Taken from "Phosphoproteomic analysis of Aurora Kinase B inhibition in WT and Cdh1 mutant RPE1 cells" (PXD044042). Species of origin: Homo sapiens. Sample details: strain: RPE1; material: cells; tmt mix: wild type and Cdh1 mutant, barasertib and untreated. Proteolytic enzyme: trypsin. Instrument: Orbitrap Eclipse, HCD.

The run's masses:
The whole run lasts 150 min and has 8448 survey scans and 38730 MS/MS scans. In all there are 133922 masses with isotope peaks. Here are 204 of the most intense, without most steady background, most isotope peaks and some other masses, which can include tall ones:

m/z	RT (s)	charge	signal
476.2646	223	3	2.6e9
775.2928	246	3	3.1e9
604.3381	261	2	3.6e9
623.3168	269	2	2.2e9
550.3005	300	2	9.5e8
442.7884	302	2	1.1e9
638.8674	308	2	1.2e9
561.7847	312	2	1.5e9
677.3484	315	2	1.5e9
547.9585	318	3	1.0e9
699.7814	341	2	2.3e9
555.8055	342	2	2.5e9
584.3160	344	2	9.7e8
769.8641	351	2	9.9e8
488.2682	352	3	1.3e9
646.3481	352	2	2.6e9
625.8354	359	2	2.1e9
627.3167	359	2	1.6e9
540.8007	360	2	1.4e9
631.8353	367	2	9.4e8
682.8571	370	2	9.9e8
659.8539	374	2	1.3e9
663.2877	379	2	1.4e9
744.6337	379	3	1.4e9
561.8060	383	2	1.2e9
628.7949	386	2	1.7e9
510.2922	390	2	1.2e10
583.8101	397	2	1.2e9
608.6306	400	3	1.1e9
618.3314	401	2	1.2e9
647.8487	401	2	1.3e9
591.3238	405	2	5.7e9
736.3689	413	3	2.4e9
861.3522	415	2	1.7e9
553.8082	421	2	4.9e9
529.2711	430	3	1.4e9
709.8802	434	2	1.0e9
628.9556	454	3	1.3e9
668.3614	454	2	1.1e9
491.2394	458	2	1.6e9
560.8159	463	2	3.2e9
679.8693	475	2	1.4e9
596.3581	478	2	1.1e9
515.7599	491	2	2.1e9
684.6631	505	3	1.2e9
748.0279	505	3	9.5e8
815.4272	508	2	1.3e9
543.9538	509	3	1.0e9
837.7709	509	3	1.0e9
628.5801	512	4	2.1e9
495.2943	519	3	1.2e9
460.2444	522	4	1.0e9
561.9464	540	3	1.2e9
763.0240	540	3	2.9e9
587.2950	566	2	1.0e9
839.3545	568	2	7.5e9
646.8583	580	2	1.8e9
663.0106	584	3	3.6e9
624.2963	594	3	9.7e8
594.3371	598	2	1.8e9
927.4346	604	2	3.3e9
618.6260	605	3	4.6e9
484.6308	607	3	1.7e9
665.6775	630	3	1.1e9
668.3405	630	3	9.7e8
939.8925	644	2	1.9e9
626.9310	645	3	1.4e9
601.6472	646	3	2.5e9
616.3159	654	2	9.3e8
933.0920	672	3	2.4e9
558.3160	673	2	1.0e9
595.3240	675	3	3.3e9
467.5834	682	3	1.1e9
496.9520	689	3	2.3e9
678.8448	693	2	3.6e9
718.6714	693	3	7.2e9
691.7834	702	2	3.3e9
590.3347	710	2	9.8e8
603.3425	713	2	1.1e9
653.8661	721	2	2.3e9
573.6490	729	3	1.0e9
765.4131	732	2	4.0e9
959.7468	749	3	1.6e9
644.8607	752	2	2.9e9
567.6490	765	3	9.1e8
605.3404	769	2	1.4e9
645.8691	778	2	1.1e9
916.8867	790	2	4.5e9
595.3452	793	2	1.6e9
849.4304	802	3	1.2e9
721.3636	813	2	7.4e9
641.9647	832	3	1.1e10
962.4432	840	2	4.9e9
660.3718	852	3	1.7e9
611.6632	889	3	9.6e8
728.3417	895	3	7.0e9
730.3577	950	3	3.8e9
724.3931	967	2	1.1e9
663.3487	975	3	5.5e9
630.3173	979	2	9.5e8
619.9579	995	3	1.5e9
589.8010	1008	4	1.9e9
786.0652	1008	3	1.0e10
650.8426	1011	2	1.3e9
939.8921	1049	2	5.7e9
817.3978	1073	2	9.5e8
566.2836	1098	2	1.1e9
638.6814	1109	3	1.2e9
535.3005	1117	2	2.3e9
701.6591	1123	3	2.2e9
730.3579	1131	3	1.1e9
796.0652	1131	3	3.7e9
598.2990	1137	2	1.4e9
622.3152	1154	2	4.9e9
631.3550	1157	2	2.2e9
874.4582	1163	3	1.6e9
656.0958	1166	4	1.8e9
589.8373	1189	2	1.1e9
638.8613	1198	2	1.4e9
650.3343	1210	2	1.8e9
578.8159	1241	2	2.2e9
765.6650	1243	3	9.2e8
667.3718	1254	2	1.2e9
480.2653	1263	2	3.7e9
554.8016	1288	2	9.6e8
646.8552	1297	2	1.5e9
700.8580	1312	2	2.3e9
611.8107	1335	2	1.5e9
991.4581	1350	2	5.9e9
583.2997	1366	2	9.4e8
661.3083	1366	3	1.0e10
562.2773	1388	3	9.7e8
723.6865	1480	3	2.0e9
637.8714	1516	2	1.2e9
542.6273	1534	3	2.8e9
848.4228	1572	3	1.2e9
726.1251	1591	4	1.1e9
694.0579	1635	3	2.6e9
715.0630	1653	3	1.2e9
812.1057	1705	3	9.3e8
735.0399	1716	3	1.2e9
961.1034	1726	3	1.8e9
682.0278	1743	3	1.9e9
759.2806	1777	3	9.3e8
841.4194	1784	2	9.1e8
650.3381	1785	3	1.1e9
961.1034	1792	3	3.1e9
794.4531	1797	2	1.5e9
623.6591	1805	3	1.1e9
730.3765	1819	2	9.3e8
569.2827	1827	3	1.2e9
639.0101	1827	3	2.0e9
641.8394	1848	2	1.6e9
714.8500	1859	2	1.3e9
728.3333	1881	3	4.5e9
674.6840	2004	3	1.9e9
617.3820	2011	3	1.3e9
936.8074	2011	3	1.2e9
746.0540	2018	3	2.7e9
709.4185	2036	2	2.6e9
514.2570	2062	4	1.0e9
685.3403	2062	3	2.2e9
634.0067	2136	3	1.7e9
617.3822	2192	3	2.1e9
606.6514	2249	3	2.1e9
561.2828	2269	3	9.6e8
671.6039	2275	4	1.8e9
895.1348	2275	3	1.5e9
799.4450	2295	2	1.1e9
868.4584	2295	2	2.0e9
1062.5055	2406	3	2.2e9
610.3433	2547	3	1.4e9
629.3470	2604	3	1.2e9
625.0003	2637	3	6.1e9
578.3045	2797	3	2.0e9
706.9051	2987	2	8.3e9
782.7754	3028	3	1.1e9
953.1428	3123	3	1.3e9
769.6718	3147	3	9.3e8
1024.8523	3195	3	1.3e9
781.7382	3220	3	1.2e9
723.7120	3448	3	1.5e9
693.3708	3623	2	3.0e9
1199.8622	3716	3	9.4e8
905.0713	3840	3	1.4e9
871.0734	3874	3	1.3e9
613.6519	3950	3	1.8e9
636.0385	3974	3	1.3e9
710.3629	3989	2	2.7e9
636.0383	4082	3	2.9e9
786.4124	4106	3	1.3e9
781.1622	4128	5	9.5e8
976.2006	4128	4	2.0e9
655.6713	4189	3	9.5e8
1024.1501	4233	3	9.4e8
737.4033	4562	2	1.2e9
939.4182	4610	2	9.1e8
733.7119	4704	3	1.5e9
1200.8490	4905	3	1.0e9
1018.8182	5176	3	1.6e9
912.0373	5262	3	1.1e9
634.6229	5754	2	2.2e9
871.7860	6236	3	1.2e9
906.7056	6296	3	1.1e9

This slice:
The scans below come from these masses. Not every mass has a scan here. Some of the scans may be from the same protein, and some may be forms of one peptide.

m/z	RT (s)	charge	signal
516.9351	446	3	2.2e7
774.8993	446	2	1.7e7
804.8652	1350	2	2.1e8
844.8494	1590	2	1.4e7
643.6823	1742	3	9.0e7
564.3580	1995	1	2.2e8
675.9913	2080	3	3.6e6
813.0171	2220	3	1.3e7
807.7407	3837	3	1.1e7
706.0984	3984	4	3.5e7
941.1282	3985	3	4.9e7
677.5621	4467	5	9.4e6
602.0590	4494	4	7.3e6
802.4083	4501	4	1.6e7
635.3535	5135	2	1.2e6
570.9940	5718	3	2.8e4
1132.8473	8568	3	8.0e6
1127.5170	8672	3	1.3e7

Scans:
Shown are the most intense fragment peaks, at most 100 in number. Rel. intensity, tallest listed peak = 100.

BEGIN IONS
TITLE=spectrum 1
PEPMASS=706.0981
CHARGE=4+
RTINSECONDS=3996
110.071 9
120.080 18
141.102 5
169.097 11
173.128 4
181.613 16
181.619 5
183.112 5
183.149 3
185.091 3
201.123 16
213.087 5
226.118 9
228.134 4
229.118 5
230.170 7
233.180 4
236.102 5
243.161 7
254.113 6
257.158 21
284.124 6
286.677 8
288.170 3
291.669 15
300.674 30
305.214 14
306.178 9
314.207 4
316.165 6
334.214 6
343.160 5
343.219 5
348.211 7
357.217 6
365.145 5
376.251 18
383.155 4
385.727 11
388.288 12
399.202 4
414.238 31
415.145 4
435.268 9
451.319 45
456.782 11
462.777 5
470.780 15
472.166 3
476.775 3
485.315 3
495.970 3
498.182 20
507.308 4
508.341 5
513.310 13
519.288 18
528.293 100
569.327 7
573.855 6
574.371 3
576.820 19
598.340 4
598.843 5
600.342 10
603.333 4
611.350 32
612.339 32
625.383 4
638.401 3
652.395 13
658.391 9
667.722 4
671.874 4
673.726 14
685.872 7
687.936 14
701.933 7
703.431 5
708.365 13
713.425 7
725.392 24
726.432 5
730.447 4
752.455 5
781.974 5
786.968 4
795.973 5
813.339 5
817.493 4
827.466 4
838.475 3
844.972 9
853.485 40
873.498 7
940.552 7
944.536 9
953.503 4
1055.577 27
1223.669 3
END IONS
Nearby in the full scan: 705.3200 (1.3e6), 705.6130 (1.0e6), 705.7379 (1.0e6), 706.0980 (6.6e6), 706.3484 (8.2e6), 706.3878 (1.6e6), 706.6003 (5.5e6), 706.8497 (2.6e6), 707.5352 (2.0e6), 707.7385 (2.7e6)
Peak labels: 451.32 is y_1, 611.35 is y_2, 306.18 is y_2++, 725.39 is y_3, 838.48 is y_4, 953.50 is y_5, 376.25 is b_1, 513.31 is b_2, 257.16 is b_2++, 600.34 is b_3, 300.67 is b_3++, 713.43 is b_4, 357.22 is b_4++, 385.73 is b_5++, 827.47 is b_6, 414.24 is b_6++, 940.55 is b_7, 470.78 is b_7++, 1055.58 is b_8, 528.29 is b_8++, 576.82 is b_9++, 1223.67 is b_10, 612.34 is b_10++, 685.87 is b_11++, 708.37 is y_3-NH3, 291.67 is b_3-H2O++, 348.21 is b_4-H2O++, 519.29 is b_8-H2O++, 603.33 is b_10-H2O++, 485.32 is a_2, 141.10 is int(PA-CO), 169.10 is int(PA), 173.13 is int(SL-CO), 183.11 is int(SL-H2O), 185.09 is int(DP-CO), 201.12 is int(SL), 213.09 is int(DP), 228.13 is int(LN), 229.12 is int(LD), 284.12 is int(DPA), 316.17 is int(PAF), 343.16 is int(DLN), 110.07 is imm H, 120.08 is imm F, 305.21 is tag ion
Sequence: (tmtpro)-AHSLGGLDPAFTS(ph)TEDLNC(cam)K(tmtpro) (0.50); or (tmtpro)-AHSLGGLDPAFT(ph)STEDLNC(cam)K(tmtpro) (0.25); or (tmtpro)-AHSLGGLDPAFTST(ph)EDLNC(cam)K(tmtpro) (0.20)
The fragments leave the site open.
Source protein: Signal-induced proliferation-associated 1-like protein 3 (SIPA1L3, O60292)

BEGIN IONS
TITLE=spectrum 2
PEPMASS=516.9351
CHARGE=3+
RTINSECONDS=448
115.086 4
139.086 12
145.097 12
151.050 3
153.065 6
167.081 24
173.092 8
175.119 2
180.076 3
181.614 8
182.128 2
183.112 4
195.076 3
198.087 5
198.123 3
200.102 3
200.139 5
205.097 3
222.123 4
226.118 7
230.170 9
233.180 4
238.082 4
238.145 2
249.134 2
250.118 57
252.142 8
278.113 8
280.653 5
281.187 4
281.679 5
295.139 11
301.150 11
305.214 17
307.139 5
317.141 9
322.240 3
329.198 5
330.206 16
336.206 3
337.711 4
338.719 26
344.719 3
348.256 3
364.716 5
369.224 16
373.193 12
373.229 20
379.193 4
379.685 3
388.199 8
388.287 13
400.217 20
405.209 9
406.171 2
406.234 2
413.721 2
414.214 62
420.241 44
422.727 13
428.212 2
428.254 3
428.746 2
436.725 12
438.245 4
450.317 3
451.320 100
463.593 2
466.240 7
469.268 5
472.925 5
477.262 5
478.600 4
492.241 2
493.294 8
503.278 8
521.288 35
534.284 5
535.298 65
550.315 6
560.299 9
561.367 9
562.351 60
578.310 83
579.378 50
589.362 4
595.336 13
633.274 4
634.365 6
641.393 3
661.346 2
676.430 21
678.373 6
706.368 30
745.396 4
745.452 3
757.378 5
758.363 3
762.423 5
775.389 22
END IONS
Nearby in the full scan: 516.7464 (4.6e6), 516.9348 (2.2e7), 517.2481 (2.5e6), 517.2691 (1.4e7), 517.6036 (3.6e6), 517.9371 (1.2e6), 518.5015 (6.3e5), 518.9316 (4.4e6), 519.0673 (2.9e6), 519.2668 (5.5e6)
Peak labels: 451.32 is y_1, 579.38 is y_2, 676.43 is y_3, 338.72 is y_3++, 420.24 is b_1, 521.29 is b_2, 578.31 is b_3, 706.37 is b_4, 561.37 is y_2-H2O, 562.35 is y_2-NH3, 281.68 is y_2-NH3++, 330.21 is y_3-NH3++, 745.45 is y_4-H3PO4, 373.23 is y_4-H3PO4++, 503.28 is b_2-H2O, 560.30 is b_3-H2O, 775.39 is b_5-H3PO4, 493.29 is a_2, 550.32 is a_3, 678.37 is a_4, 198.12 is int(PQ-CO), 226.12 is int(PQ), 305.21 is tag ion
Sequence: (tmtpro)-DTGQS(ph)PQK(tmtpro) (0.99)
Source protein: Signal-induced proliferation-associated 1-like protein 3 (SIPA1L3, O60292)

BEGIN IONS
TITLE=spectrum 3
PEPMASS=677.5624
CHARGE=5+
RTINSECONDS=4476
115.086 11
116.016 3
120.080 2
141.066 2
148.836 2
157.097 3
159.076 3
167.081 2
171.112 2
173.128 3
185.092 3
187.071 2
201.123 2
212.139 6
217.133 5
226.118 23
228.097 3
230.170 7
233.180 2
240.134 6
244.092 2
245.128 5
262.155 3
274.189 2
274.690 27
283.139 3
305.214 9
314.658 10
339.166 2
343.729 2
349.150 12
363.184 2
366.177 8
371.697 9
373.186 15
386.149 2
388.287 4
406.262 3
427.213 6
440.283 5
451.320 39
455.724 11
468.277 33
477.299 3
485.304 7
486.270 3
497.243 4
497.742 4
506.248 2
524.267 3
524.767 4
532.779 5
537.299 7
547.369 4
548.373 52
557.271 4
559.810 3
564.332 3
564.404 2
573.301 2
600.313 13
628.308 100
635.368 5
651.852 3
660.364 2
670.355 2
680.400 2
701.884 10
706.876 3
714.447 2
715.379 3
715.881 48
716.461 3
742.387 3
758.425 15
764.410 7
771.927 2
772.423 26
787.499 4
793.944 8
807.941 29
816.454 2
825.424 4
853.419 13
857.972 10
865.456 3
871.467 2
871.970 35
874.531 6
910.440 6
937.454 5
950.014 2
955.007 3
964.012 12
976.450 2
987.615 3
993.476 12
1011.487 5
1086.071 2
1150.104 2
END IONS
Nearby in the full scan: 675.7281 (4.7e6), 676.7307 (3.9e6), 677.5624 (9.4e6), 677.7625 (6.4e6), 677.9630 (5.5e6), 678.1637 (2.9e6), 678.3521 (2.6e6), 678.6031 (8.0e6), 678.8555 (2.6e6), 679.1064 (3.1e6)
Peak labels: 451.32 is y_1, 548.37 is y_2, 274.69 is y_2++, 406.26 is b_1, 477.30 is b_2, 564.33 is b_3, 635.37 is b_4, 764.41 is b_5, 865.46 is b_6, 559.81 is b_8++, 651.85 is b_10++, 715.88 is b_11++, 772.42 is b_12++, 807.94 is b_13++, 871.97 is b_14++, 964.01 is b_16++, 1086.07 is b_18++, 1150.10 is b_19++, 716.46 is y_4-H3PO4, 787.50 is y_5-H3PO4, 874.53 is y_6-H3PO4, 987.62 is y_7-H3PO4, 680.40 is y_10-H3PO4++, 706.88 is b_11-H2O++, 955.01 is b_16-H2O++, 373.19 is int(PFQ), 486.27 is int(PFQL), 557.27 is int(PSPFQ), 573.30 is int(PFQLS), 670.36 is int(PSPFQL), 120.08 is imm F, 305.21 is tag ion
Sequence: (tmtpro)-TASAETPRPSQLAQPSPFQLSAS(ph)VPK(tmtpro) (0.80); or (tmtpro)-TASAETPRPSQLAQPSPFQLS(ph)ASVPK(tmtpro) (0.20)
The fragments leave the site open.
Source protein: Signal-induced proliferation-associated 1-like protein 3 (SIPA1L3, O60292)

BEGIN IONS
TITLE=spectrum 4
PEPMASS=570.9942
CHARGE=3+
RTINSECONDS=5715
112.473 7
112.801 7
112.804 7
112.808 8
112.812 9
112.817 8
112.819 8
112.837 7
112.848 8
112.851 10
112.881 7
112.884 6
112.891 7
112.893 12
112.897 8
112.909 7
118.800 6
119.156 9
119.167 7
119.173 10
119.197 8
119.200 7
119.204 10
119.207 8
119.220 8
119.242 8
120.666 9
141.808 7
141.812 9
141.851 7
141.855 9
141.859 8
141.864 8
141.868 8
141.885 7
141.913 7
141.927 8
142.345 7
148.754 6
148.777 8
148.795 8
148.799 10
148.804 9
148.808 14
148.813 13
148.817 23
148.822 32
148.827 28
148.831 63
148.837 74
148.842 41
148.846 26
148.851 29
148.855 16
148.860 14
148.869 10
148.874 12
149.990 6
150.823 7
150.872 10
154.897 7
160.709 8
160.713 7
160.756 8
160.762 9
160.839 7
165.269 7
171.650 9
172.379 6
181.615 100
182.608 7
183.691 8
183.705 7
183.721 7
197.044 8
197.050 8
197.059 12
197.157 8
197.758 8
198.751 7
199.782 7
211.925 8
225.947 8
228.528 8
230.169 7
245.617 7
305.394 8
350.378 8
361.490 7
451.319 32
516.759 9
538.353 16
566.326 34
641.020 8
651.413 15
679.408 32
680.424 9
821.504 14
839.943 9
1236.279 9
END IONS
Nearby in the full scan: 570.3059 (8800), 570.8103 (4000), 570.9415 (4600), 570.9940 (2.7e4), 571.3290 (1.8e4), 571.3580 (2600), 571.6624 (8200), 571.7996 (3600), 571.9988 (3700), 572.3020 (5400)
Peak labels: 451.32 is y_1, 538.35 is y_2, 566.33 is b_2, 679.41 is b_3, 821.50 is y_5-H3PO4, 651.41 is a_3
Sequence: (tmtpro)-FNLIS(ph)LTSK(tmtpro) (0.60); or (tmtpro)-FNLISLT(ph)SK(tmtpro) (0.30)
The fragments leave the site open.
Source protein: Signal-induced proliferation-associated 1-like protein 3 (SIPA1L3, O60292)

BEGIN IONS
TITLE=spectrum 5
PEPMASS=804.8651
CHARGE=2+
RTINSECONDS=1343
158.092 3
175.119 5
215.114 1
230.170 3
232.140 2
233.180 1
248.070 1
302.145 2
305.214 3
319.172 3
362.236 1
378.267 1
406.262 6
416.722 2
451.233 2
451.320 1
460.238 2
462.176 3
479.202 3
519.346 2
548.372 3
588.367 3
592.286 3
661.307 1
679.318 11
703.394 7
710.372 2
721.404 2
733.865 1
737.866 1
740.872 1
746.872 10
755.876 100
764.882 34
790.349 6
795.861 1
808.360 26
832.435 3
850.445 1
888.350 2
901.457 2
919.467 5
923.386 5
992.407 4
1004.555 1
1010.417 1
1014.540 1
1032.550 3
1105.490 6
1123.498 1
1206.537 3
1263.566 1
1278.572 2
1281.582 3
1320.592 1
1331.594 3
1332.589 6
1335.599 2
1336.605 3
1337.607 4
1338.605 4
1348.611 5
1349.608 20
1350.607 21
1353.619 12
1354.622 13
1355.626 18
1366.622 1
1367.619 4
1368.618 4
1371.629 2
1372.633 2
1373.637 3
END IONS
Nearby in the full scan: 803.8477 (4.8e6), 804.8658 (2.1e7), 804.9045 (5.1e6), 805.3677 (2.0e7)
Peak labels: 175.12 is y_1, 232.14 is y_2, 319.17 is y_3, 479.20 is y_4, 592.29 is y_5, 679.32 is y_6, 808.36 is y_7, 923.39 is y_8, 406.26 is b_1, 519.35 is b_2, 158.09 is y_1-NH3, 215.11 is y_2-NH3, 302.15 is y_3-NH3, 462.18 is y_4-NH3, 661.31 is y_6-H2O, 790.35 is y_7-H2O, 992.41 is y_9-H3PO4, 1105.49 is y_10-H3PO4, 588.37 is b_3-H3PO4, 703.39 is b_4-H3PO4, 832.44 is b_5-H3PO4, 919.47 is b_6-H3PO4, 1032.55 is b_7-H3PO4, 378.27 is a_1, 755.88 is prec-H3PO4++, 795.86 is prec-H2O++, 248.07 is int(C(cam)S), 305.21 is tag ion
Sequence: (tmtpro)-TLS(ph)DESLC(cam)SGR (0.99)
Source protein: Signal-induced proliferation-associated 1-like protein 3 (SIPA1L3, O60292)

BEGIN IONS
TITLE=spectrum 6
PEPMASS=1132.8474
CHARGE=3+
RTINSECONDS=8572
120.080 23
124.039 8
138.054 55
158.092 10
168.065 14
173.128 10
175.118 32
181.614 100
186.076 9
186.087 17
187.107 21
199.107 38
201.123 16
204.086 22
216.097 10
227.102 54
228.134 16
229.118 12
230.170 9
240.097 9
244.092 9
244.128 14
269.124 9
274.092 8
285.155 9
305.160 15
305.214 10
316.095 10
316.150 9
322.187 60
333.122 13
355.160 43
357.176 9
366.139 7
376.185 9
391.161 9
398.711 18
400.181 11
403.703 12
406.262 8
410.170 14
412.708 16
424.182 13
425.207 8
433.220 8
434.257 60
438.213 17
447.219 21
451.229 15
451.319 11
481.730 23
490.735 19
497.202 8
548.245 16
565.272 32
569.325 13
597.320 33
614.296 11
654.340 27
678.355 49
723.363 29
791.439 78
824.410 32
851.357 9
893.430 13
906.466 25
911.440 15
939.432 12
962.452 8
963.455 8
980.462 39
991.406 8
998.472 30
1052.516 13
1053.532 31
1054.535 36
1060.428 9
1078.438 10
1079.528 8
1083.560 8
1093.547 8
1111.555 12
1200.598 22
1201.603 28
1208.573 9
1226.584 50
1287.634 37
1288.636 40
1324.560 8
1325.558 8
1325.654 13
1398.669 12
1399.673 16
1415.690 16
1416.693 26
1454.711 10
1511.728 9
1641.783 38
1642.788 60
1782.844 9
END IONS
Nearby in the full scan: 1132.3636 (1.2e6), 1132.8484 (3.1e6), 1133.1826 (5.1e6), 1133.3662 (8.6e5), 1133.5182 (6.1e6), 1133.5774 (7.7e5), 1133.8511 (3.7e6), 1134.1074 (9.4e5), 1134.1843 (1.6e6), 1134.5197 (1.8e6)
Peak labels: 175.12 is y_1, 322.19 is y_2, 451.23 is y_3, 565.27 is y_4, 678.36 is y_5, 791.44 is y_6, 906.47 is y_7, 1053.53 is y_8, 1200.60 is y_9, 1287.63 is y_10, 1415.69 is y_11, 1641.78 is y_13, 434.26 is b_1, 597.32 is b_2, 654.34 is b_3, 1324.56 is b_9, 158.09 is y_1-NH3, 305.16 is y_2-NH3, 433.22 is y_3-H2O, 548.25 is y_4-NH3, 1398.67 is y_11-NH3, 723.36 is b_4-H3PO4, 824.41 is b_5-H3PO4, 911.44 is b_6-H3PO4, 991.41 is b_6-H2O, 998.47 is b_7-H3PO4, 1078.44 is b_7-H2O, 1111.56 is b_8-H3PO4, 1226.58 is b_9-H3PO4, 1325.65 is b_10-H3PO4, 406.26 is a_1, 569.33 is a_2, 173.13 is int(SI-CO), 186.09 is int(QG), 199.11 is int(PE-CO), 201.12 is int(SI), 216.10 is int(QS), 227.10 is int(PE), 228.13 is int(VQ), 229.12 is int(ID), 244.09 is int(NE), 285.16 is int(VQG), 316.15 is int(SID), 333.12 is int(QGM(ox)), 355.16 is int(PEQ), 357.18 is int(LNE), 376.19 is int(FDI), 391.16 is int(NEF), 400.18 is int(DVQG), 410.17 is int(FFD), 497.20 is int(SFFD), 120.08 is imm F, 305.21 is tag ion, 1054.54 is y_8 isotope, 1201.60 is y_9 isotope, 1288.64 is y_10 isotope, 1325.56 is b_9 isotope, 1399.67 is y_11-NH3 isotope, 1416.69 is y_11 isotope, 1642.79 is y_13 isotope
Sequence: (tmtpro)-EYGS(ph)TSSIDVQGM(ox)PEQSFFDILNEFR (0.85); or (tmtpro)-EYGST(ph)SSIDVQGM(ox)PEQSFFDILNEFR (0.10)
The fragments leave the site open.
Source protein: Signal-induced proliferation-associated 1-like protein 3 (SIPA1L3, O60292)

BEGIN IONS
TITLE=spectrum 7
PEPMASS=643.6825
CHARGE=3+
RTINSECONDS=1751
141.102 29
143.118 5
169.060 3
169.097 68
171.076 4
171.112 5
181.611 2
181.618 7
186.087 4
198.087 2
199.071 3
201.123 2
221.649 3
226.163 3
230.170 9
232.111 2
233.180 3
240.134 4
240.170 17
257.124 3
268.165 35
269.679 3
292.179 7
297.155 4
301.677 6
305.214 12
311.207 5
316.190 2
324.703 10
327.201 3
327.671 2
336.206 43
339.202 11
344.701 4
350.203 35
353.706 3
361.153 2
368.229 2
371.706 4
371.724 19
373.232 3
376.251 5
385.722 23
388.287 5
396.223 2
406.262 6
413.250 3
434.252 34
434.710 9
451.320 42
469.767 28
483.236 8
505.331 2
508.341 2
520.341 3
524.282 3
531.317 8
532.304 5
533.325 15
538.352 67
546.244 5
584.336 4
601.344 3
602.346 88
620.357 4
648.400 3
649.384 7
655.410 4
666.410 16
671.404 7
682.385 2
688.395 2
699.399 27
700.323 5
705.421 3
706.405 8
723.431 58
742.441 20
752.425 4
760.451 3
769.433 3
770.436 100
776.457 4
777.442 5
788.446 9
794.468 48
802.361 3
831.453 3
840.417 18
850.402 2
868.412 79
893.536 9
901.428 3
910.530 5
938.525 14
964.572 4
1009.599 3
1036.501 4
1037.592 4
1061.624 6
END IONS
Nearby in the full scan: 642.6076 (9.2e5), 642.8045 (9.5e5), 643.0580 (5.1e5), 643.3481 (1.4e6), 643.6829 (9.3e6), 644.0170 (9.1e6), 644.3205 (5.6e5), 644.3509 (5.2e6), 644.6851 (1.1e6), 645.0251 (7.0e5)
Peak labels: 451.32 is y_1, 226.16 is y_1++, 538.35 is y_2, 269.68 is y_2++, 666.41 is y_3, 723.43 is y_4, 794.47 is y_5, 893.54 is y_6, 964.57 is y_7, 1061.62 is y_8, 531.32 is y_8++, 434.25 is b_1, 533.33 is b_2, 700.32 is b_3, 868.41 is b_5, 1036.50 is b_7, 520.34 is y_2-H2O, 648.40 is y_3-H2O, 649.38 is y_3-NH3, 324.70 is y_3-H2O++, 705.42 is y_4-H2O, 706.41 is y_4-NH3, 353.71 is y_4-NH3++, 776.46 is y_5-H2O, 777.44 is y_5-NH3, 602.35 is b_3-H3PO4, 699.40 is b_4-H3PO4, 770.44 is b_5-H3PO4, 850.40 is b_5-H2O, 938.53 is b_7-H3PO4, 1037.59 is b_8-H3PO4, 406.26 is a_1, 505.33 is a_2, 840.42 is a_5, 141.10 is int(PA-CO), 143.12 is int(AV-CO), 169.10 is int(PA), 171.11 is int(AV), 186.09 is int(GQ), 240.13 is int(APA), 257.12 is int(AGQ), 268.17 is int(PAV), 339.20 is int(APAV), 396.22 is int(PAVAG), 524.28 is int(PAVAGQ), 305.21 is tag ion
Sequence: (tmtpro)-EVS(ph)PAPAVAGQSK(tmtpro) (0.99)
Source protein: Signal-induced proliferation-associated 1-like protein 3 (SIPA1L3, O60292)

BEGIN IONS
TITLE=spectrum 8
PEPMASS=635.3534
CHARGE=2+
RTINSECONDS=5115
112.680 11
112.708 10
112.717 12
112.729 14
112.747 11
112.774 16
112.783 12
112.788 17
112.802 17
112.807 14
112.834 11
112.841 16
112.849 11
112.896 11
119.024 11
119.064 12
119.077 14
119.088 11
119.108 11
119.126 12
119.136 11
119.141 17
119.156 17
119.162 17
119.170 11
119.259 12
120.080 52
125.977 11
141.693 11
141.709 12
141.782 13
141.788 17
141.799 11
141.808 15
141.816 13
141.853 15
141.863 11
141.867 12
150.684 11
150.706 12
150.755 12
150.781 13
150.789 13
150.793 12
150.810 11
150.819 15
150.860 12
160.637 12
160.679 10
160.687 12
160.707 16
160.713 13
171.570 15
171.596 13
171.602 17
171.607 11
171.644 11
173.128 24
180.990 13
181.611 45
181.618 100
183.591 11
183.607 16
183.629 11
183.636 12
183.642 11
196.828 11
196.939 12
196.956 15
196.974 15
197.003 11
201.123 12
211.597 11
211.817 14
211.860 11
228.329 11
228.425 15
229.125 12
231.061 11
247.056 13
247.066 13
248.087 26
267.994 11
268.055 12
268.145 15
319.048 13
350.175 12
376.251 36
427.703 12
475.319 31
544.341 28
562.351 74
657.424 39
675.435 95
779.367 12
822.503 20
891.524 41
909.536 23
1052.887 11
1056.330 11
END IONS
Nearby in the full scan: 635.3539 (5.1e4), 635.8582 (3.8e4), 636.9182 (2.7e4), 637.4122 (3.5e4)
Peak labels: 248.09 is y_2, 376.25 is b_1, 475.32 is b_2, 562.35 is b_3, 675.44 is b_4, 822.50 is b_5, 909.54 is b_6, 231.06 is y_2-NH3, 544.34 is b_3-H2O, 657.42 is b_4-H2O, 891.52 is b_6-H2O, 120.08 is imm F
Sequence: (tmtpro)-AVSLFSLND (0.99)
Source protein: Signal-induced proliferation-associated 1-like protein 3 (SIPA1L3, O60292)

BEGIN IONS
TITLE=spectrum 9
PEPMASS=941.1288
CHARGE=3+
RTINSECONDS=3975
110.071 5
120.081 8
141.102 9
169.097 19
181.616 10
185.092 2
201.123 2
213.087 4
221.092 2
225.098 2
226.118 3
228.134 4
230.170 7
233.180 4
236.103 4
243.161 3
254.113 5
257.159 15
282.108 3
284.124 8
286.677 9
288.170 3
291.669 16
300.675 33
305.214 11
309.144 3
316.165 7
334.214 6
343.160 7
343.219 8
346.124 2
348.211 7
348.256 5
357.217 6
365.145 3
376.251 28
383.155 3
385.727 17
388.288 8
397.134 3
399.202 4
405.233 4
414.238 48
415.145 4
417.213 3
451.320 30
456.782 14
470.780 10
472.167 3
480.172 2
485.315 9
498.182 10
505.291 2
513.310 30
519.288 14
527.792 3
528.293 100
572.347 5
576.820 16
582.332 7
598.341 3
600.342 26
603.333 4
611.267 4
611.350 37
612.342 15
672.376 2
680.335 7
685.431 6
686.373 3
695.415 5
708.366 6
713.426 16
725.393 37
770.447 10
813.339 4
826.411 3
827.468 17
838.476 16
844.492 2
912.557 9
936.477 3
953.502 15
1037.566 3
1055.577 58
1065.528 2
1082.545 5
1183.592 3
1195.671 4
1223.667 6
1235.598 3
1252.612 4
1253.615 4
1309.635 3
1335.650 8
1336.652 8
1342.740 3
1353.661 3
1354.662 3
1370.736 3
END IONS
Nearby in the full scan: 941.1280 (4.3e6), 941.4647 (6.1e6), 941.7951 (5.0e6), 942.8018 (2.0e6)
Peak labels: 451.32 is y_1, 611.35 is y_2, 725.39 is y_3, 838.48 is y_4, 953.50 is y_5, 1082.55 is y_6, 1183.59 is y_7, 376.25 is b_1, 513.31 is b_2, 257.16 is b_2++, 600.34 is b_3, 300.68 is b_3++, 713.43 is b_4, 357.22 is b_4++, 770.45 is b_5, 385.73 is b_5++, 827.47 is b_6, 414.24 is b_6++, 470.78 is b_7++, 1055.58 is b_8, 528.29 is b_8++, 576.82 is b_9++, 1223.67 is b_10, 612.34 is b_10++, 1370.74 is b_11, 708.37 is y_3-NH3, 936.48 is y_5-NH3, 1065.53 is y_6-NH3, 1252.61 is y_8-H3PO4, 1353.66 is y_9-H3PO4, 582.33 is b_3-H2O, 291.67 is b_3-H2O++, 695.42 is b_4-H2O, 348.21 is b_4-H2O++, 405.23 is b_6-H2O++, 1037.57 is b_8-H2O, 519.29 is b_8-H2O++, 603.33 is b_10-H2O++, 348.26 is a_1, 485.32 is a_2, 572.35 is a_3, 685.43 is a_4, 1195.67 is a_10, 1342.74 is a_11, 141.10 is int(PA-CO), 169.10 is int(PA), 185.09 is int(DP-CO), 201.12 is int(SL), 213.09 is int(DP), 225.10 is int(HS), 228.13 is int(LN), 284.12 is int(DPA), 316.17 is int(PAF), 343.16 is int(DLN), 346.12 is int(TED), 417.21 is int(PAFT), 110.07 is imm H, 120.08 is imm F, 305.21 is tag ion, 1253.62 is y_8-H3PO4 isotope, 1354.66 is y_9-H3PO4 isotope
Sequence: (tmtpro)-AHSLGGLDPAFTS(ph)TEDLNC(cam)K(tmtpro) (0.65); or (tmtpro)-AHSLGGLDPAFT(ph)STEDLNC(cam)K(tmtpro) (0.30)
The fragments leave the site open.
Source protein: Signal-induced proliferation-associated 1-like protein 3 (SIPA1L3, O60292)

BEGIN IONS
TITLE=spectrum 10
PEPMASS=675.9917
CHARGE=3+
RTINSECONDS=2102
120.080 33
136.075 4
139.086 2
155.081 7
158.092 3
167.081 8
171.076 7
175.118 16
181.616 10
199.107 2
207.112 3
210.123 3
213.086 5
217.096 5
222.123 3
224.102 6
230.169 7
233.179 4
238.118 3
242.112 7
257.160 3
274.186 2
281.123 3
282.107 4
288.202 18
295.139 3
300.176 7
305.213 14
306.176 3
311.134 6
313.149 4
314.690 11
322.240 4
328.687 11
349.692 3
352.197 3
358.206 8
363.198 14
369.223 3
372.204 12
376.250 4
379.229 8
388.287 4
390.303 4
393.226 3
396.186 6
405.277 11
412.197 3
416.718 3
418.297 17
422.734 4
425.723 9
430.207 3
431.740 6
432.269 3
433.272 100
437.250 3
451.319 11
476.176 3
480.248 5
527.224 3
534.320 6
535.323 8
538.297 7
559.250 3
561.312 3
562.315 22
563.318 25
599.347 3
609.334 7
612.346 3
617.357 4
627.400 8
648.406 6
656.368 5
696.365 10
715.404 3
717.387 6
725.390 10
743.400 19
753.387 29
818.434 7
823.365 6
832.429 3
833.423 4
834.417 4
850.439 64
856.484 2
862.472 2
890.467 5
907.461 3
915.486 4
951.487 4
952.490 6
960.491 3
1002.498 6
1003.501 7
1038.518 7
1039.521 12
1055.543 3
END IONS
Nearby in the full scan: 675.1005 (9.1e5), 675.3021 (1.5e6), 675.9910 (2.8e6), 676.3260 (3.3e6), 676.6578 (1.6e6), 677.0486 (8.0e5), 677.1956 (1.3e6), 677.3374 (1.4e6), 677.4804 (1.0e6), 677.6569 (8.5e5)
Peak labels: 175.12 is y_1, 274.19 is y_2, 437.25 is y_3, 538.30 is y_4, 609.33 is y_5, 696.37 is y_6, 753.39 is y_7, 850.44 is y_8, 425.72 is y_8++, 951.49 is y_9, 1038.52 is y_10, 433.27 is b_1, 158.09 is y_1-NH3, 257.16 is y_2-NH3, 832.43 is y_8-H2O, 416.72 is y_8-H2O++, 599.35 is b_3-H3PO4, 656.37 is b_4-H3PO4, 743.40 is b_5-H3PO4, 823.37 is b_5-H2O, 890.47 is b_6-H3PO4, 405.28 is a_1, 155.08 is int(PG), 199.11 is int(TP), 224.10 is int(PGS-H2O), 242.11 is int(PGS), 313.15 is int(PGSA), 120.08 is imm F, 136.08 is imm Y, 305.21 is tag ion
Sequence: (tmtpro)-QPS(ph)GSFSTPGSATYVR (0.90); or (tmtpro)-QPSGS(ph)FSTPGSATYVR (0.05)
The fragments leave the site open.
Source protein: Signal-induced proliferation-associated 1-like protein 3 (SIPA1L3, O60292)

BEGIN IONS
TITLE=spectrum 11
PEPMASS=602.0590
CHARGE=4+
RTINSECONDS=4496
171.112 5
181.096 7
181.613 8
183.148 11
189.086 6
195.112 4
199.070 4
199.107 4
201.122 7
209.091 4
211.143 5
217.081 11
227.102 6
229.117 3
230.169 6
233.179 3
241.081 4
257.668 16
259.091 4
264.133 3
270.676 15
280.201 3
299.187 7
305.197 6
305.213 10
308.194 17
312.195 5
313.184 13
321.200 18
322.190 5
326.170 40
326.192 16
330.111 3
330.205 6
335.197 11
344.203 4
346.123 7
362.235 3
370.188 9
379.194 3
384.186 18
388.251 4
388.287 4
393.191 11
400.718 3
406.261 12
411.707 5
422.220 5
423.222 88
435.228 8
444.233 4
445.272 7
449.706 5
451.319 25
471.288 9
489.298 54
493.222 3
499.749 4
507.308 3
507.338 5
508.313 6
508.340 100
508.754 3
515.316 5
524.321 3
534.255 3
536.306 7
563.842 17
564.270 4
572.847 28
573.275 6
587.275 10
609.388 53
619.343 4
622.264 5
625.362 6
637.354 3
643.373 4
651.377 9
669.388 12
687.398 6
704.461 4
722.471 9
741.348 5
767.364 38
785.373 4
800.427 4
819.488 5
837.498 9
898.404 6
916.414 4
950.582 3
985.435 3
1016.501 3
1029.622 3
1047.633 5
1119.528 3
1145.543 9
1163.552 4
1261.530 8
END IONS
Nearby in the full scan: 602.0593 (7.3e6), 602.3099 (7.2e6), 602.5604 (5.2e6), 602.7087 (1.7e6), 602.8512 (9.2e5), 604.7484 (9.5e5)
Peak labels: 451.32 is y_1, 508.34 is y_2, 609.39 is y_3, 305.20 is y_3++, 722.47 is y_4, 837.50 is y_5, 950.58 is y_6, 1047.63 is y_7, 524.32 is y_7++, 572.85 is y_8++, 406.26 is b_1, 587.28 is b_2, 785.37 is b_4, 916.41 is b_5, 1261.53 is b_8, 704.46 is y_4-H2O, 819.49 is y_5-H2O, 1029.62 is y_7-H2O, 515.32 is y_7-H2O++, 563.84 is y_8-H2O++, 489.30 is b_2-H3PO4, 687.40 is b_4-H3PO4, 767.36 is b_4-H2O, 898.40 is b_5-H2O, 985.44 is b_6-H2O, 1163.55 is b_8-H3PO4, 171.11 is int(PT-CO), 181.10 is int(PT-H2O), 183.15 is int(PL-CO), 189.09 is int(SE-CO), 195.11 is int(PP), 199.07 is int(SE-H2O), 199.11 is int(PT), 201.12 is int(LD-CO), 209.09 is int(EP-H2O), 211.14 is int(PL), 217.08 is int(SE), 227.10 is int(EP), 229.12 is int(LD), 241.08 is int(EE-H2O), 259.09 is int(EE), 308.19 is int(PPL), 326.17 is int(PLD), 346.12 is int(SEE), 423.22 is int(PPLD), 536.31 is int(PPLDL), 637.35 is int(PPLDLT), 305.21 is tag ion
Sequence: (tmtpro)-TT(ph)PTMSEEPPLDLTGK(tmtpro) (0.98)
Source protein: Signal-induced proliferation-associated 1-like protein 3 (SIPA1L3, O60292)

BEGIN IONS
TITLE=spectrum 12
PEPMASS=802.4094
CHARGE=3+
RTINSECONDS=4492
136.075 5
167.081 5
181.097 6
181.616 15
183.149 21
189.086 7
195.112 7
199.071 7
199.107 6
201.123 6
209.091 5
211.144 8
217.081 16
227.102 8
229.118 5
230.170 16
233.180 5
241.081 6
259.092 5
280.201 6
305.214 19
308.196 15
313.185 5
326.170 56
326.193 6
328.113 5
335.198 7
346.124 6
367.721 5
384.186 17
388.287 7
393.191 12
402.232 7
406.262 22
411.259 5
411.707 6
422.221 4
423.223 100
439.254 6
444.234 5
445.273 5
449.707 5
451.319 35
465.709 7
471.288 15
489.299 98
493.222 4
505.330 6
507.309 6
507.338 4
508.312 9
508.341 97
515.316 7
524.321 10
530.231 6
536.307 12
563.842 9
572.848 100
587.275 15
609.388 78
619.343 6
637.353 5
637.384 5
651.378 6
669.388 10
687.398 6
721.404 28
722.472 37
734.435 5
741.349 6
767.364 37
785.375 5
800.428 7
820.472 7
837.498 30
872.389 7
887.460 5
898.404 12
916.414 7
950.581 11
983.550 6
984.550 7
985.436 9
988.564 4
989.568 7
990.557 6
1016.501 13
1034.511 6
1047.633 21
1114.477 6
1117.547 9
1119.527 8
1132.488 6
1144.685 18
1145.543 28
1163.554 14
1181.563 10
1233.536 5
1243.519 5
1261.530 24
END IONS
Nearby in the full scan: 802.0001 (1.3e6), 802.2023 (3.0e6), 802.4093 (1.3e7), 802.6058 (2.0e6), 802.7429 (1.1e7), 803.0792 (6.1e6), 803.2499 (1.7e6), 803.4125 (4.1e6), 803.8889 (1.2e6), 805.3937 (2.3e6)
The same neutral mass as scan 11, in a different charge state and at about the same time. The peaks in common include scan 11's y_2, y_3, y_4, y_5, y_6, y_7, y_7++ and y_8++.
Peak labels: 451.32 is y_1, 508.34 is y_2, 609.39 is y_3, 722.47 is y_4, 837.50 is y_5, 950.58 is y_6, 1047.63 is y_7, 524.32 is y_7++, 1144.69 is y_8, 572.85 is y_8++, 406.26 is b_1, 587.28 is b_2, 785.38 is b_4, 916.41 is b_5, 1132.49 is b_7, 1261.53 is b_8, 820.47 is y_5-NH3, 515.32 is y_7-H2O++, 563.84 is y_8-H2O++, 489.30 is b_2-H3PO4, 687.40 is b_4-H3PO4, 767.36 is b_4-H2O, 898.40 is b_5-H2O, 985.44 is b_6-H2O, 1034.51 is b_7-H3PO4, 1114.48 is b_7-H2O, 1163.55 is b_8-H3PO4, 1243.52 is b_8-H2O, 1233.54 is a_8, 181.10 is int(PT-H2O), 183.15 is int(PL-CO), 189.09 is int(SE-CO), 195.11 is int(PP), 199.07 is int(SE-H2O), 199.11 is int(PT), 201.12 is int(LD-CO), 209.09 is int(EP-H2O), 211.14 is int(PL), 217.08 is int(SE), 227.10 is int(EP), 229.12 is int(LD), 241.08 is int(EE-H2O), 259.09 is int(EE), 308.20 is int(PPL), 326.17 is int(PLD), 328.11 is int(SEE-H2O), 346.12 is int(SEE), 423.22 is int(PPLD), 439.25 is int(PLDL), 536.31 is int(PPLDL), 637.35 is int(PPLDLT), 305.21 is tag ion
Sequence: (tmtpro)-TT(ph)PTMSEEPPLDLTGK(tmtpro) (0.99)
Source protein: Signal-induced proliferation-associated 1-like protein 3 (SIPA1L3, O60292)

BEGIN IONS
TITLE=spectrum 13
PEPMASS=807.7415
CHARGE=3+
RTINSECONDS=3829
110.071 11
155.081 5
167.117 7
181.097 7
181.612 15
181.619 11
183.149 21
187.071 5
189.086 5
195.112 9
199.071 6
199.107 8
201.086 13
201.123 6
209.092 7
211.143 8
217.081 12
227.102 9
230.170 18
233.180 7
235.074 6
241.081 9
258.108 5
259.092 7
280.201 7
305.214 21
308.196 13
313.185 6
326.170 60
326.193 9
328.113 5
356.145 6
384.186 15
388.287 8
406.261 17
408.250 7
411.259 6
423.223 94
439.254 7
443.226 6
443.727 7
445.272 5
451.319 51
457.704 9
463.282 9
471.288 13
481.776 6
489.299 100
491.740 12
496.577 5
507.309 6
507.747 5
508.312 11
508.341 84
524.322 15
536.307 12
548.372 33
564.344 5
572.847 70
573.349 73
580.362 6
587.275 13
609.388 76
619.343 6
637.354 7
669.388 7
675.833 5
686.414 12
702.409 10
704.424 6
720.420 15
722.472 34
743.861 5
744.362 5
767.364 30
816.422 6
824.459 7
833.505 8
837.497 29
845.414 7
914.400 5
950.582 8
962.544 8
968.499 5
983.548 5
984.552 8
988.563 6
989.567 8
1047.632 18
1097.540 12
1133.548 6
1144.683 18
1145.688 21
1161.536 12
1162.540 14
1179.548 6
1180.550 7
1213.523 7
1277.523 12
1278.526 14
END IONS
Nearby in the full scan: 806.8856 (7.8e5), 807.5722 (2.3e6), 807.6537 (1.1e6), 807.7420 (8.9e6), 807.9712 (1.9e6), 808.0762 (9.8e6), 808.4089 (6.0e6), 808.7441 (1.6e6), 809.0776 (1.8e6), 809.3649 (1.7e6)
Relative to scan 11, the neutral mass is about 16.00 Da heavier. The peaks in common include scan 11's y_2, y_3, y_4, y_5, y_6, y_7, y_7++ and y_8++. Shifted by that mass: that scan's b_8 to 1277.52.
Peak labels: 451.32 is y_1, 508.34 is y_2, 609.39 is y_3, 722.47 is y_4, 837.50 is y_5, 950.58 is y_6, 1047.63 is y_7, 524.32 is y_7++, 1144.68 is y_8, 572.85 is y_8++, 406.26 is b_1, 587.28 is b_2, 1277.52 is b_8, 489.30 is b_2-H3PO4, 767.36 is b_4-H2O, 914.40 is b_5-H2O, 1179.55 is b_8-H3PO4, 1213.52 is b_8-CH4SO, 308.20 is int(PPL), 326.17 is int(PLD), 356.15 is int(EEP), 423.22 is int(PPLD), 439.25 is int(PLDL), 536.31 is int(PPLDL), 637.35 is int(PPLDLT), 305.21 is tag ion, 573.35 is y_8++ isotope, 1145.69 is y_8 isotope, 1180.55 is b_8-H3PO4 isotope, 1278.53 is b_8 isotope
Sequence: (tmtpro)-TT(ph)PTM(ox)SEEPPLDLTGK(tmtpro) (0.95)
Source protein: Signal-induced proliferation-associated 1-like protein 3 (SIPA1L3, O60292)

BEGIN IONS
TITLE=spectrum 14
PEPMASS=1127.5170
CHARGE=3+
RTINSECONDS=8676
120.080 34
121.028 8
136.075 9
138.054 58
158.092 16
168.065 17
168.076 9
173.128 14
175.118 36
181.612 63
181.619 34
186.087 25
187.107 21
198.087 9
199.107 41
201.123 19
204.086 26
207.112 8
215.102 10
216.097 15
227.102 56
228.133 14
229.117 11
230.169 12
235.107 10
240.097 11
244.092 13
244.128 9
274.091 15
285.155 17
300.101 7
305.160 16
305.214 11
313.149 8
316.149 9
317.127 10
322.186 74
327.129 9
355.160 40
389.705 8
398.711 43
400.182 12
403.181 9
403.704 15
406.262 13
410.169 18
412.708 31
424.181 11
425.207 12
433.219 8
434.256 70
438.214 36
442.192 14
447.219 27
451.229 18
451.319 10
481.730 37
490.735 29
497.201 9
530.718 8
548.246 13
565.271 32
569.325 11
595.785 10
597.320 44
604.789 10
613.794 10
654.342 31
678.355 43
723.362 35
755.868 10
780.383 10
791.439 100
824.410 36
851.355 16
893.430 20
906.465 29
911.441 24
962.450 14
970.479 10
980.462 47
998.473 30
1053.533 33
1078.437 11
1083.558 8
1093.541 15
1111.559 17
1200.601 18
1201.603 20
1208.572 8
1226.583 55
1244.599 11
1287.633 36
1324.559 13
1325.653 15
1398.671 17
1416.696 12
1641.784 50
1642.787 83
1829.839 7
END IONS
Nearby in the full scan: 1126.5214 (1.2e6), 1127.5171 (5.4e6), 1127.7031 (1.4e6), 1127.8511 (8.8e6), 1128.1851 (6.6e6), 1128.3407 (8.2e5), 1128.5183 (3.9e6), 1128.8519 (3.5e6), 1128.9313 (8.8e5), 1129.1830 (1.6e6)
Relative to scan 6, this peptide measures about 15.99 Da lighter. Shared peaks include that scan's y_4, y_5, y_6, y_7, y_8, y_9, y_10 and y_13.
Peak labels: 175.12 is y_1, 322.19 is y_2, 451.23 is y_3, 565.27 is y_4, 678.36 is y_5, 791.44 is y_6, 906.47 is y_7, 1053.53 is y_8, 1200.60 is y_9, 1287.63 is y_10, 1641.78 is y_13, 1829.84 is y_15, 434.26 is b_1, 597.32 is b_2, 654.34 is b_3, 1324.56 is b_9, 158.09 is y_1-NH3, 305.16 is y_2-NH3, 433.22 is y_3-H2O, 548.25 is y_4-NH3, 1398.67 is y_11-NH3, 723.36 is b_4-H3PO4, 824.41 is b_5-H3PO4, 911.44 is b_6-H3PO4, 998.47 is b_7-H3PO4, 1078.44 is b_7-H2O, 1111.56 is b_8-H3PO4, 1226.58 is b_9-H3PO4, 1325.65 is b_10-H3PO4, 406.26 is a_1, 569.33 is a_2, 173.13 is int(SI-CO), 186.09 is int(QG), 187.11 is int(DV-CO), 198.09 is int(QS-H2O), 199.11 is int(PE-CO), 201.12 is int(SI), 207.11 is int(SF-CO), 215.10 is int(DV), 216.10 is int(QS), 227.10 is int(PE), 228.13 is int(VQ), 229.12 is int(ID), 235.11 is int(SF), 244.09 is int(NE), 285.16 is int(VQG), 316.15 is int(SID), 317.13 is int(QGM), 355.16 is int(PEQ), 400.18 is int(DVQG), 403.18 is int(SSID), 410.17 is int(FFD), 442.19 is int(PEQS), 497.20 is int(SFFD), 120.08 is imm F, 136.08 is imm Y, 305.21 is tag ion, 1201.60 is y_9 isotope, 1642.79 is y_13 isotope
Sequence: (tmtpro)-EYGS(ph)TSSIDVQGMPEQSFFDILNEFR (0.85); or (tmtpro)-EYGST(ph)SSIDVQGMPEQSFFDILNEFR (0.10)
The fragments leave the site open.
Source protein: Signal-induced proliferation-associated 1-like protein 3 (SIPA1L3, O60292)

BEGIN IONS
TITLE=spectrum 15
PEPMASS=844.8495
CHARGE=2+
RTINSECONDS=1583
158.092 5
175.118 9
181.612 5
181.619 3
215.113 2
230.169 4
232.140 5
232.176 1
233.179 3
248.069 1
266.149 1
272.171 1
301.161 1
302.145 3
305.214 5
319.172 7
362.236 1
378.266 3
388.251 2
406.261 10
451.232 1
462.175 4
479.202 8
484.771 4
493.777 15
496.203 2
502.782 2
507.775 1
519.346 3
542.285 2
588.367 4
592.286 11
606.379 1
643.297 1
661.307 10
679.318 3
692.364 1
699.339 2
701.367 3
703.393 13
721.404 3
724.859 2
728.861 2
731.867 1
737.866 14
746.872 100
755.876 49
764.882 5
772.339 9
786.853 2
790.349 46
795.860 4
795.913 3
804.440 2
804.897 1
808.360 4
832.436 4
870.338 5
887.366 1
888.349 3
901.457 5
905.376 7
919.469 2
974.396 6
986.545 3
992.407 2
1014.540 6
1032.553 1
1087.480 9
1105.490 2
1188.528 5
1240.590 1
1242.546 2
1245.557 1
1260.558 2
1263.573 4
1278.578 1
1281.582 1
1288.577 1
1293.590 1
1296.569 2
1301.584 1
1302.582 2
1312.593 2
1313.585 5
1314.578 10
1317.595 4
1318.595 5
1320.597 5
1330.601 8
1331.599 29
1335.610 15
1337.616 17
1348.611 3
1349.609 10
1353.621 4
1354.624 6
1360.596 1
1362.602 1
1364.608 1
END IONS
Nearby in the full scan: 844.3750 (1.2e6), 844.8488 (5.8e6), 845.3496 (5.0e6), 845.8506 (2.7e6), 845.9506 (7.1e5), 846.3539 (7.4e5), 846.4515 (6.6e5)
Against scan 5, this peptide measures about 79.97 Da heavier. Shared peaks include that scan's b_1, b_2, y_1, y_2, y_3, y_4 and y_5.
Peak labels: 175.12 is y_1, 232.14 is y_2, 319.17 is y_3, 479.20 is y_4, 592.29 is y_5, 406.26 is b_1, 519.35 is b_2, 158.09 is y_1-NH3, 215.11 is y_2-NH3, 301.16 is y_3-H2O, 302.15 is y_3-NH3, 462.18 is y_4-NH3, 661.31 is y_6-H3PO4, 790.35 is y_7-H3PO4, 905.38 is y_8-H3PO4, 588.37 is b_3-H3PO4, 703.39 is b_4-H3PO4, 832.44 is b_5-H3PO4, 378.27 is a_1, 795.86 is prec-H3PO4++, 305.21 is tag ion
Sequence: (tmtpro)-TLS(ph)DES(ph)LC(cam)SGR (0.70); or (tmtpro)-T(ph)LSDES(ph)LC(cam)SGR (0.25)
The fragments leave the site open.
Source protein: Signal-induced proliferation-associated 1-like protein 3 (SIPA1L3, O60292)

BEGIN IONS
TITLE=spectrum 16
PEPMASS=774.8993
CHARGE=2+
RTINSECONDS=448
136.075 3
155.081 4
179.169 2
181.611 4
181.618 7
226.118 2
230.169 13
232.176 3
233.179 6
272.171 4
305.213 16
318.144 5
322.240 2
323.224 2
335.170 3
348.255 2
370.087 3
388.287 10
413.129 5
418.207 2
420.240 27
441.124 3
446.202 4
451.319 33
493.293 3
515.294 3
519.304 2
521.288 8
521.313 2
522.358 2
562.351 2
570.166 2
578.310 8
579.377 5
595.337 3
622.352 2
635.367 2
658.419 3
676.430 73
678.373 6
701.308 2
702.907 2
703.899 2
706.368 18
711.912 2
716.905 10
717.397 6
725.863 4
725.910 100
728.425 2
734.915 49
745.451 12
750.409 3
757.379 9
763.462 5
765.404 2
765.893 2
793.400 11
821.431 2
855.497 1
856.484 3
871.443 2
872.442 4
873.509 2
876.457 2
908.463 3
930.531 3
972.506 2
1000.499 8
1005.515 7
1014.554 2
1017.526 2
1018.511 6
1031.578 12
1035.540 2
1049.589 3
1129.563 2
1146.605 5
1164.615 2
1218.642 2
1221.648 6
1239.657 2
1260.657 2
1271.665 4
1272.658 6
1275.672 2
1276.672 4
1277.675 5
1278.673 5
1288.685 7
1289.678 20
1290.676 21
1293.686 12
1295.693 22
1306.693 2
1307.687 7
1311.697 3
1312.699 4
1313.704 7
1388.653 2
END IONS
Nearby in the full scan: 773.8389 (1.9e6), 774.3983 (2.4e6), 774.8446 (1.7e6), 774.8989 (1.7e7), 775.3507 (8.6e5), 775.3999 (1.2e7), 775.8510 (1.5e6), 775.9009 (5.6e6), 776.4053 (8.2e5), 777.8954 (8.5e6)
Same neutral mass as scan 2, in a different charge state and at about the same time. The peaks in common include that scan's b_1, b_2, b_3, b_4, y_1, y_2 and y_3.
Peak labels: 451.32 is y_1, 579.38 is y_2, 676.43 is y_3, 1129.56 is y_7, 420.24 is b_1, 521.29 is b_2, 578.31 is b_3, 706.37 is b_4, 562.35 is y_2-NH3, 658.42 is y_3-H2O, 745.45 is y_4-H3PO4, 873.51 is y_5-H3PO4, 930.53 is y_6-H3PO4, 1031.58 is y_7-H3PO4, 872.44 is b_6-H3PO4, 1000.50 is b_7-H3PO4, 493.29 is a_2, 678.37 is a_4, 725.91 is prec-H3PO4++, 765.89 is prec-H2O++, 226.12 is int(PQ), 305.21 is tag ion
Sequence: (tmtpro)-DTGQS(ph)PQK(tmtpro) (0.99)
Source protein: Signal-induced proliferation-associated 1-like protein 3 (SIPA1L3, O60292)

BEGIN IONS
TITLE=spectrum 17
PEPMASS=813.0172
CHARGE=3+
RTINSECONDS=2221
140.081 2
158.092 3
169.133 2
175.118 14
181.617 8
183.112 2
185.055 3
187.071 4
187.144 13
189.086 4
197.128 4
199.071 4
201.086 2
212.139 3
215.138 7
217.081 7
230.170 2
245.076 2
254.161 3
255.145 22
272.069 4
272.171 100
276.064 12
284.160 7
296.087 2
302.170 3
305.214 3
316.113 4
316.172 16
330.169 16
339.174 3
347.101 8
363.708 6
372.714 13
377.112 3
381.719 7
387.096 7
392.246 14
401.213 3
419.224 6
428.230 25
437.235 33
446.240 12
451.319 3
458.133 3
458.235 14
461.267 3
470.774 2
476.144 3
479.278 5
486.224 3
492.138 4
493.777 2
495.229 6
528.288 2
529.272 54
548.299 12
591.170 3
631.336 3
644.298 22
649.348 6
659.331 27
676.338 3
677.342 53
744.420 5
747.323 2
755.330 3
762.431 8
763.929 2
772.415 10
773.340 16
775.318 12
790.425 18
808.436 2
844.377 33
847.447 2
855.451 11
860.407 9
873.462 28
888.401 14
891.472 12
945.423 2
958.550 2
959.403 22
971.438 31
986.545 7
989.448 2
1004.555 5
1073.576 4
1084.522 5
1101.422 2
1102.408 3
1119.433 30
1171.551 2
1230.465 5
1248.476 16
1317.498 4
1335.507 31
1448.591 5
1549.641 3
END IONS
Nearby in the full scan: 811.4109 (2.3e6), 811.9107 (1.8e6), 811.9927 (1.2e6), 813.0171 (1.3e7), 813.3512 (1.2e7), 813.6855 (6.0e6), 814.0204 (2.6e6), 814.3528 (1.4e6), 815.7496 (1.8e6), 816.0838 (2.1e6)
Peak labels: 175.12 is y_1, 272.17 is y_2, 401.21 is y_3, 458.24 is y_4, 529.27 is y_5, 644.30 is y_6, 773.34 is y_7, 844.38 is y_8, 959.40 is y_9, 1119.43 is y_10, 1248.48 is y_11, 1335.51 is y_12, 1448.59 is y_13, 1549.64 is y_14, 392.25 is b_1, 479.28 is b_2, 775.32 is b_4, 888.40 is b_5, 989.45 is b_6, 158.09 is y_1-NH3, 254.16 is y_2-H2O, 255.15 is y_2-NH3, 755.33 is y_7-H2O, 1101.42 is y_10-H2O, 1102.41 is y_10-NH3, 1230.47 is y_11-H2O, 1317.50 is y_12-H2O, 461.27 is b_2-H2O, 548.30 is b_3-H3PO4, 677.34 is b_4-H3PO4, 790.43 is b_5-H3PO4, 891.47 is b_6-H3PO4, 971.44 is b_6-H2O, 1004.56 is b_7-H3PO4, 1084.52 is b_7-H2O, 1171.55 is b_8-H2O, 747.32 is a_4, 860.41 is a_5, 187.07 is int(DA), 187.14 is int(IT-CO), 189.09 is int(SE-CO), 197.13 is int(IT-H2O), 199.07 is int(SE-H2O), 201.09 is int(AE), 215.14 is int(IT), 217.08 is int(SE), 245.08 is int(ED), 276.06 is int(C(cam)D), 284.16 is int(TLS-H2O), 302.17 is int(TLS), 316.11 is int(DAE), 347.10 is int(C(cam)DA), 377.11 is int(SEC(cam)), 476.14 is int(EC(cam)DA), 492.14 is int(SEC(cam)D), 305.21 is tag ion
Sequence: (tmtpro)-SSS(ph)EITLSEC(cam)DAEDAGEPR (0.95)
Source protein: Signal-induced proliferation-associated 1-like protein 3 (SIPA1L3, O60292)

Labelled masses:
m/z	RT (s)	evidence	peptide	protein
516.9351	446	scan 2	(tmtpro)-DTGQS(ph)PQK(tmtpro)	SIPA1L3
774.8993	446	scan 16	(tmtpro)-DTGQS(ph)PQK(tmtpro)	SIPA1L3
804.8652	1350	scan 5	(tmtpro)-TLS(ph)DESLC(cam)SGR	SIPA1L3
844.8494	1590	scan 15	(tmtpro)-TLS(ph)DES(ph)LC(cam)SGR (site uncertain)	SIPA1L3
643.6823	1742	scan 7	(tmtpro)-EVS(ph)PAPAVAGQSK(tmtpro)	SIPA1L3
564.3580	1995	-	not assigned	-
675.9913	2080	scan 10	(tmtpro)-QPS(ph)GSFSTPGSATYVR (site uncertain)	SIPA1L3
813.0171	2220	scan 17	(tmtpro)-SSS(ph)EITLSEC(cam)DAEDAGEPR	SIPA1L3
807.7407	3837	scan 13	(tmtpro)-TT(ph)PTM(ox)SEEPPLDLTGK(tmtpro)	SIPA1L3
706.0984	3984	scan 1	(tmtpro)-AHSLGGLDPAFTS(ph)TEDLNC(cam)K(tmtpro) (site uncertain)	SIPA1L3
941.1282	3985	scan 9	(tmtpro)-AHSLGGLDPAFTS(ph)TEDLNC(cam)K(tmtpro) (site uncertain)	SIPA1L3
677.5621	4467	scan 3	(tmtpro)-TASAETPRPSQLAQPSPFQLSAS(ph)VPK(tmtpro) (site uncertain)	SIPA1L3
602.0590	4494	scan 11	(tmtpro)-TT(ph)PTMSEEPPLDLTGK(tmtpro)	SIPA1L3
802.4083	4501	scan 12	(tmtpro)-TT(ph)PTMSEEPPLDLTGK(tmtpro)	SIPA1L3
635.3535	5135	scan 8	(tmtpro)-AVSLFSLND	SIPA1L3
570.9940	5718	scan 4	(tmtpro)-FNLIS(ph)LTSK(tmtpro) (site uncertain)	SIPA1L3
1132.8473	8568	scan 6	(tmtpro)-EYGS(ph)TSSIDVQGM(ox)PEQSFFDILNEFR (site uncertain)	SIPA1L3
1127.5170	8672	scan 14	(tmtpro)-EYGS(ph)TSSIDVQGMPEQSFFDILNEFR (site uncertain)	SIPA1L3

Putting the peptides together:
- Scans 1, 2, 3, 4, 5, 6, 7, 8, 9, 10, 11, 12, 13, 14, 15, 16 and 17: 11 peptides of Signal-induced proliferation-associated 1-like protein 3 (SIPA1L3, O60292). These scans cover residues 170-188, 201-226, 389-408, 844-852, 1156-1171, 1362-1374, 1418-1443, 1530-1537, 1542-1552, 1665-1673 and 1702-1717 of its 1781 residues.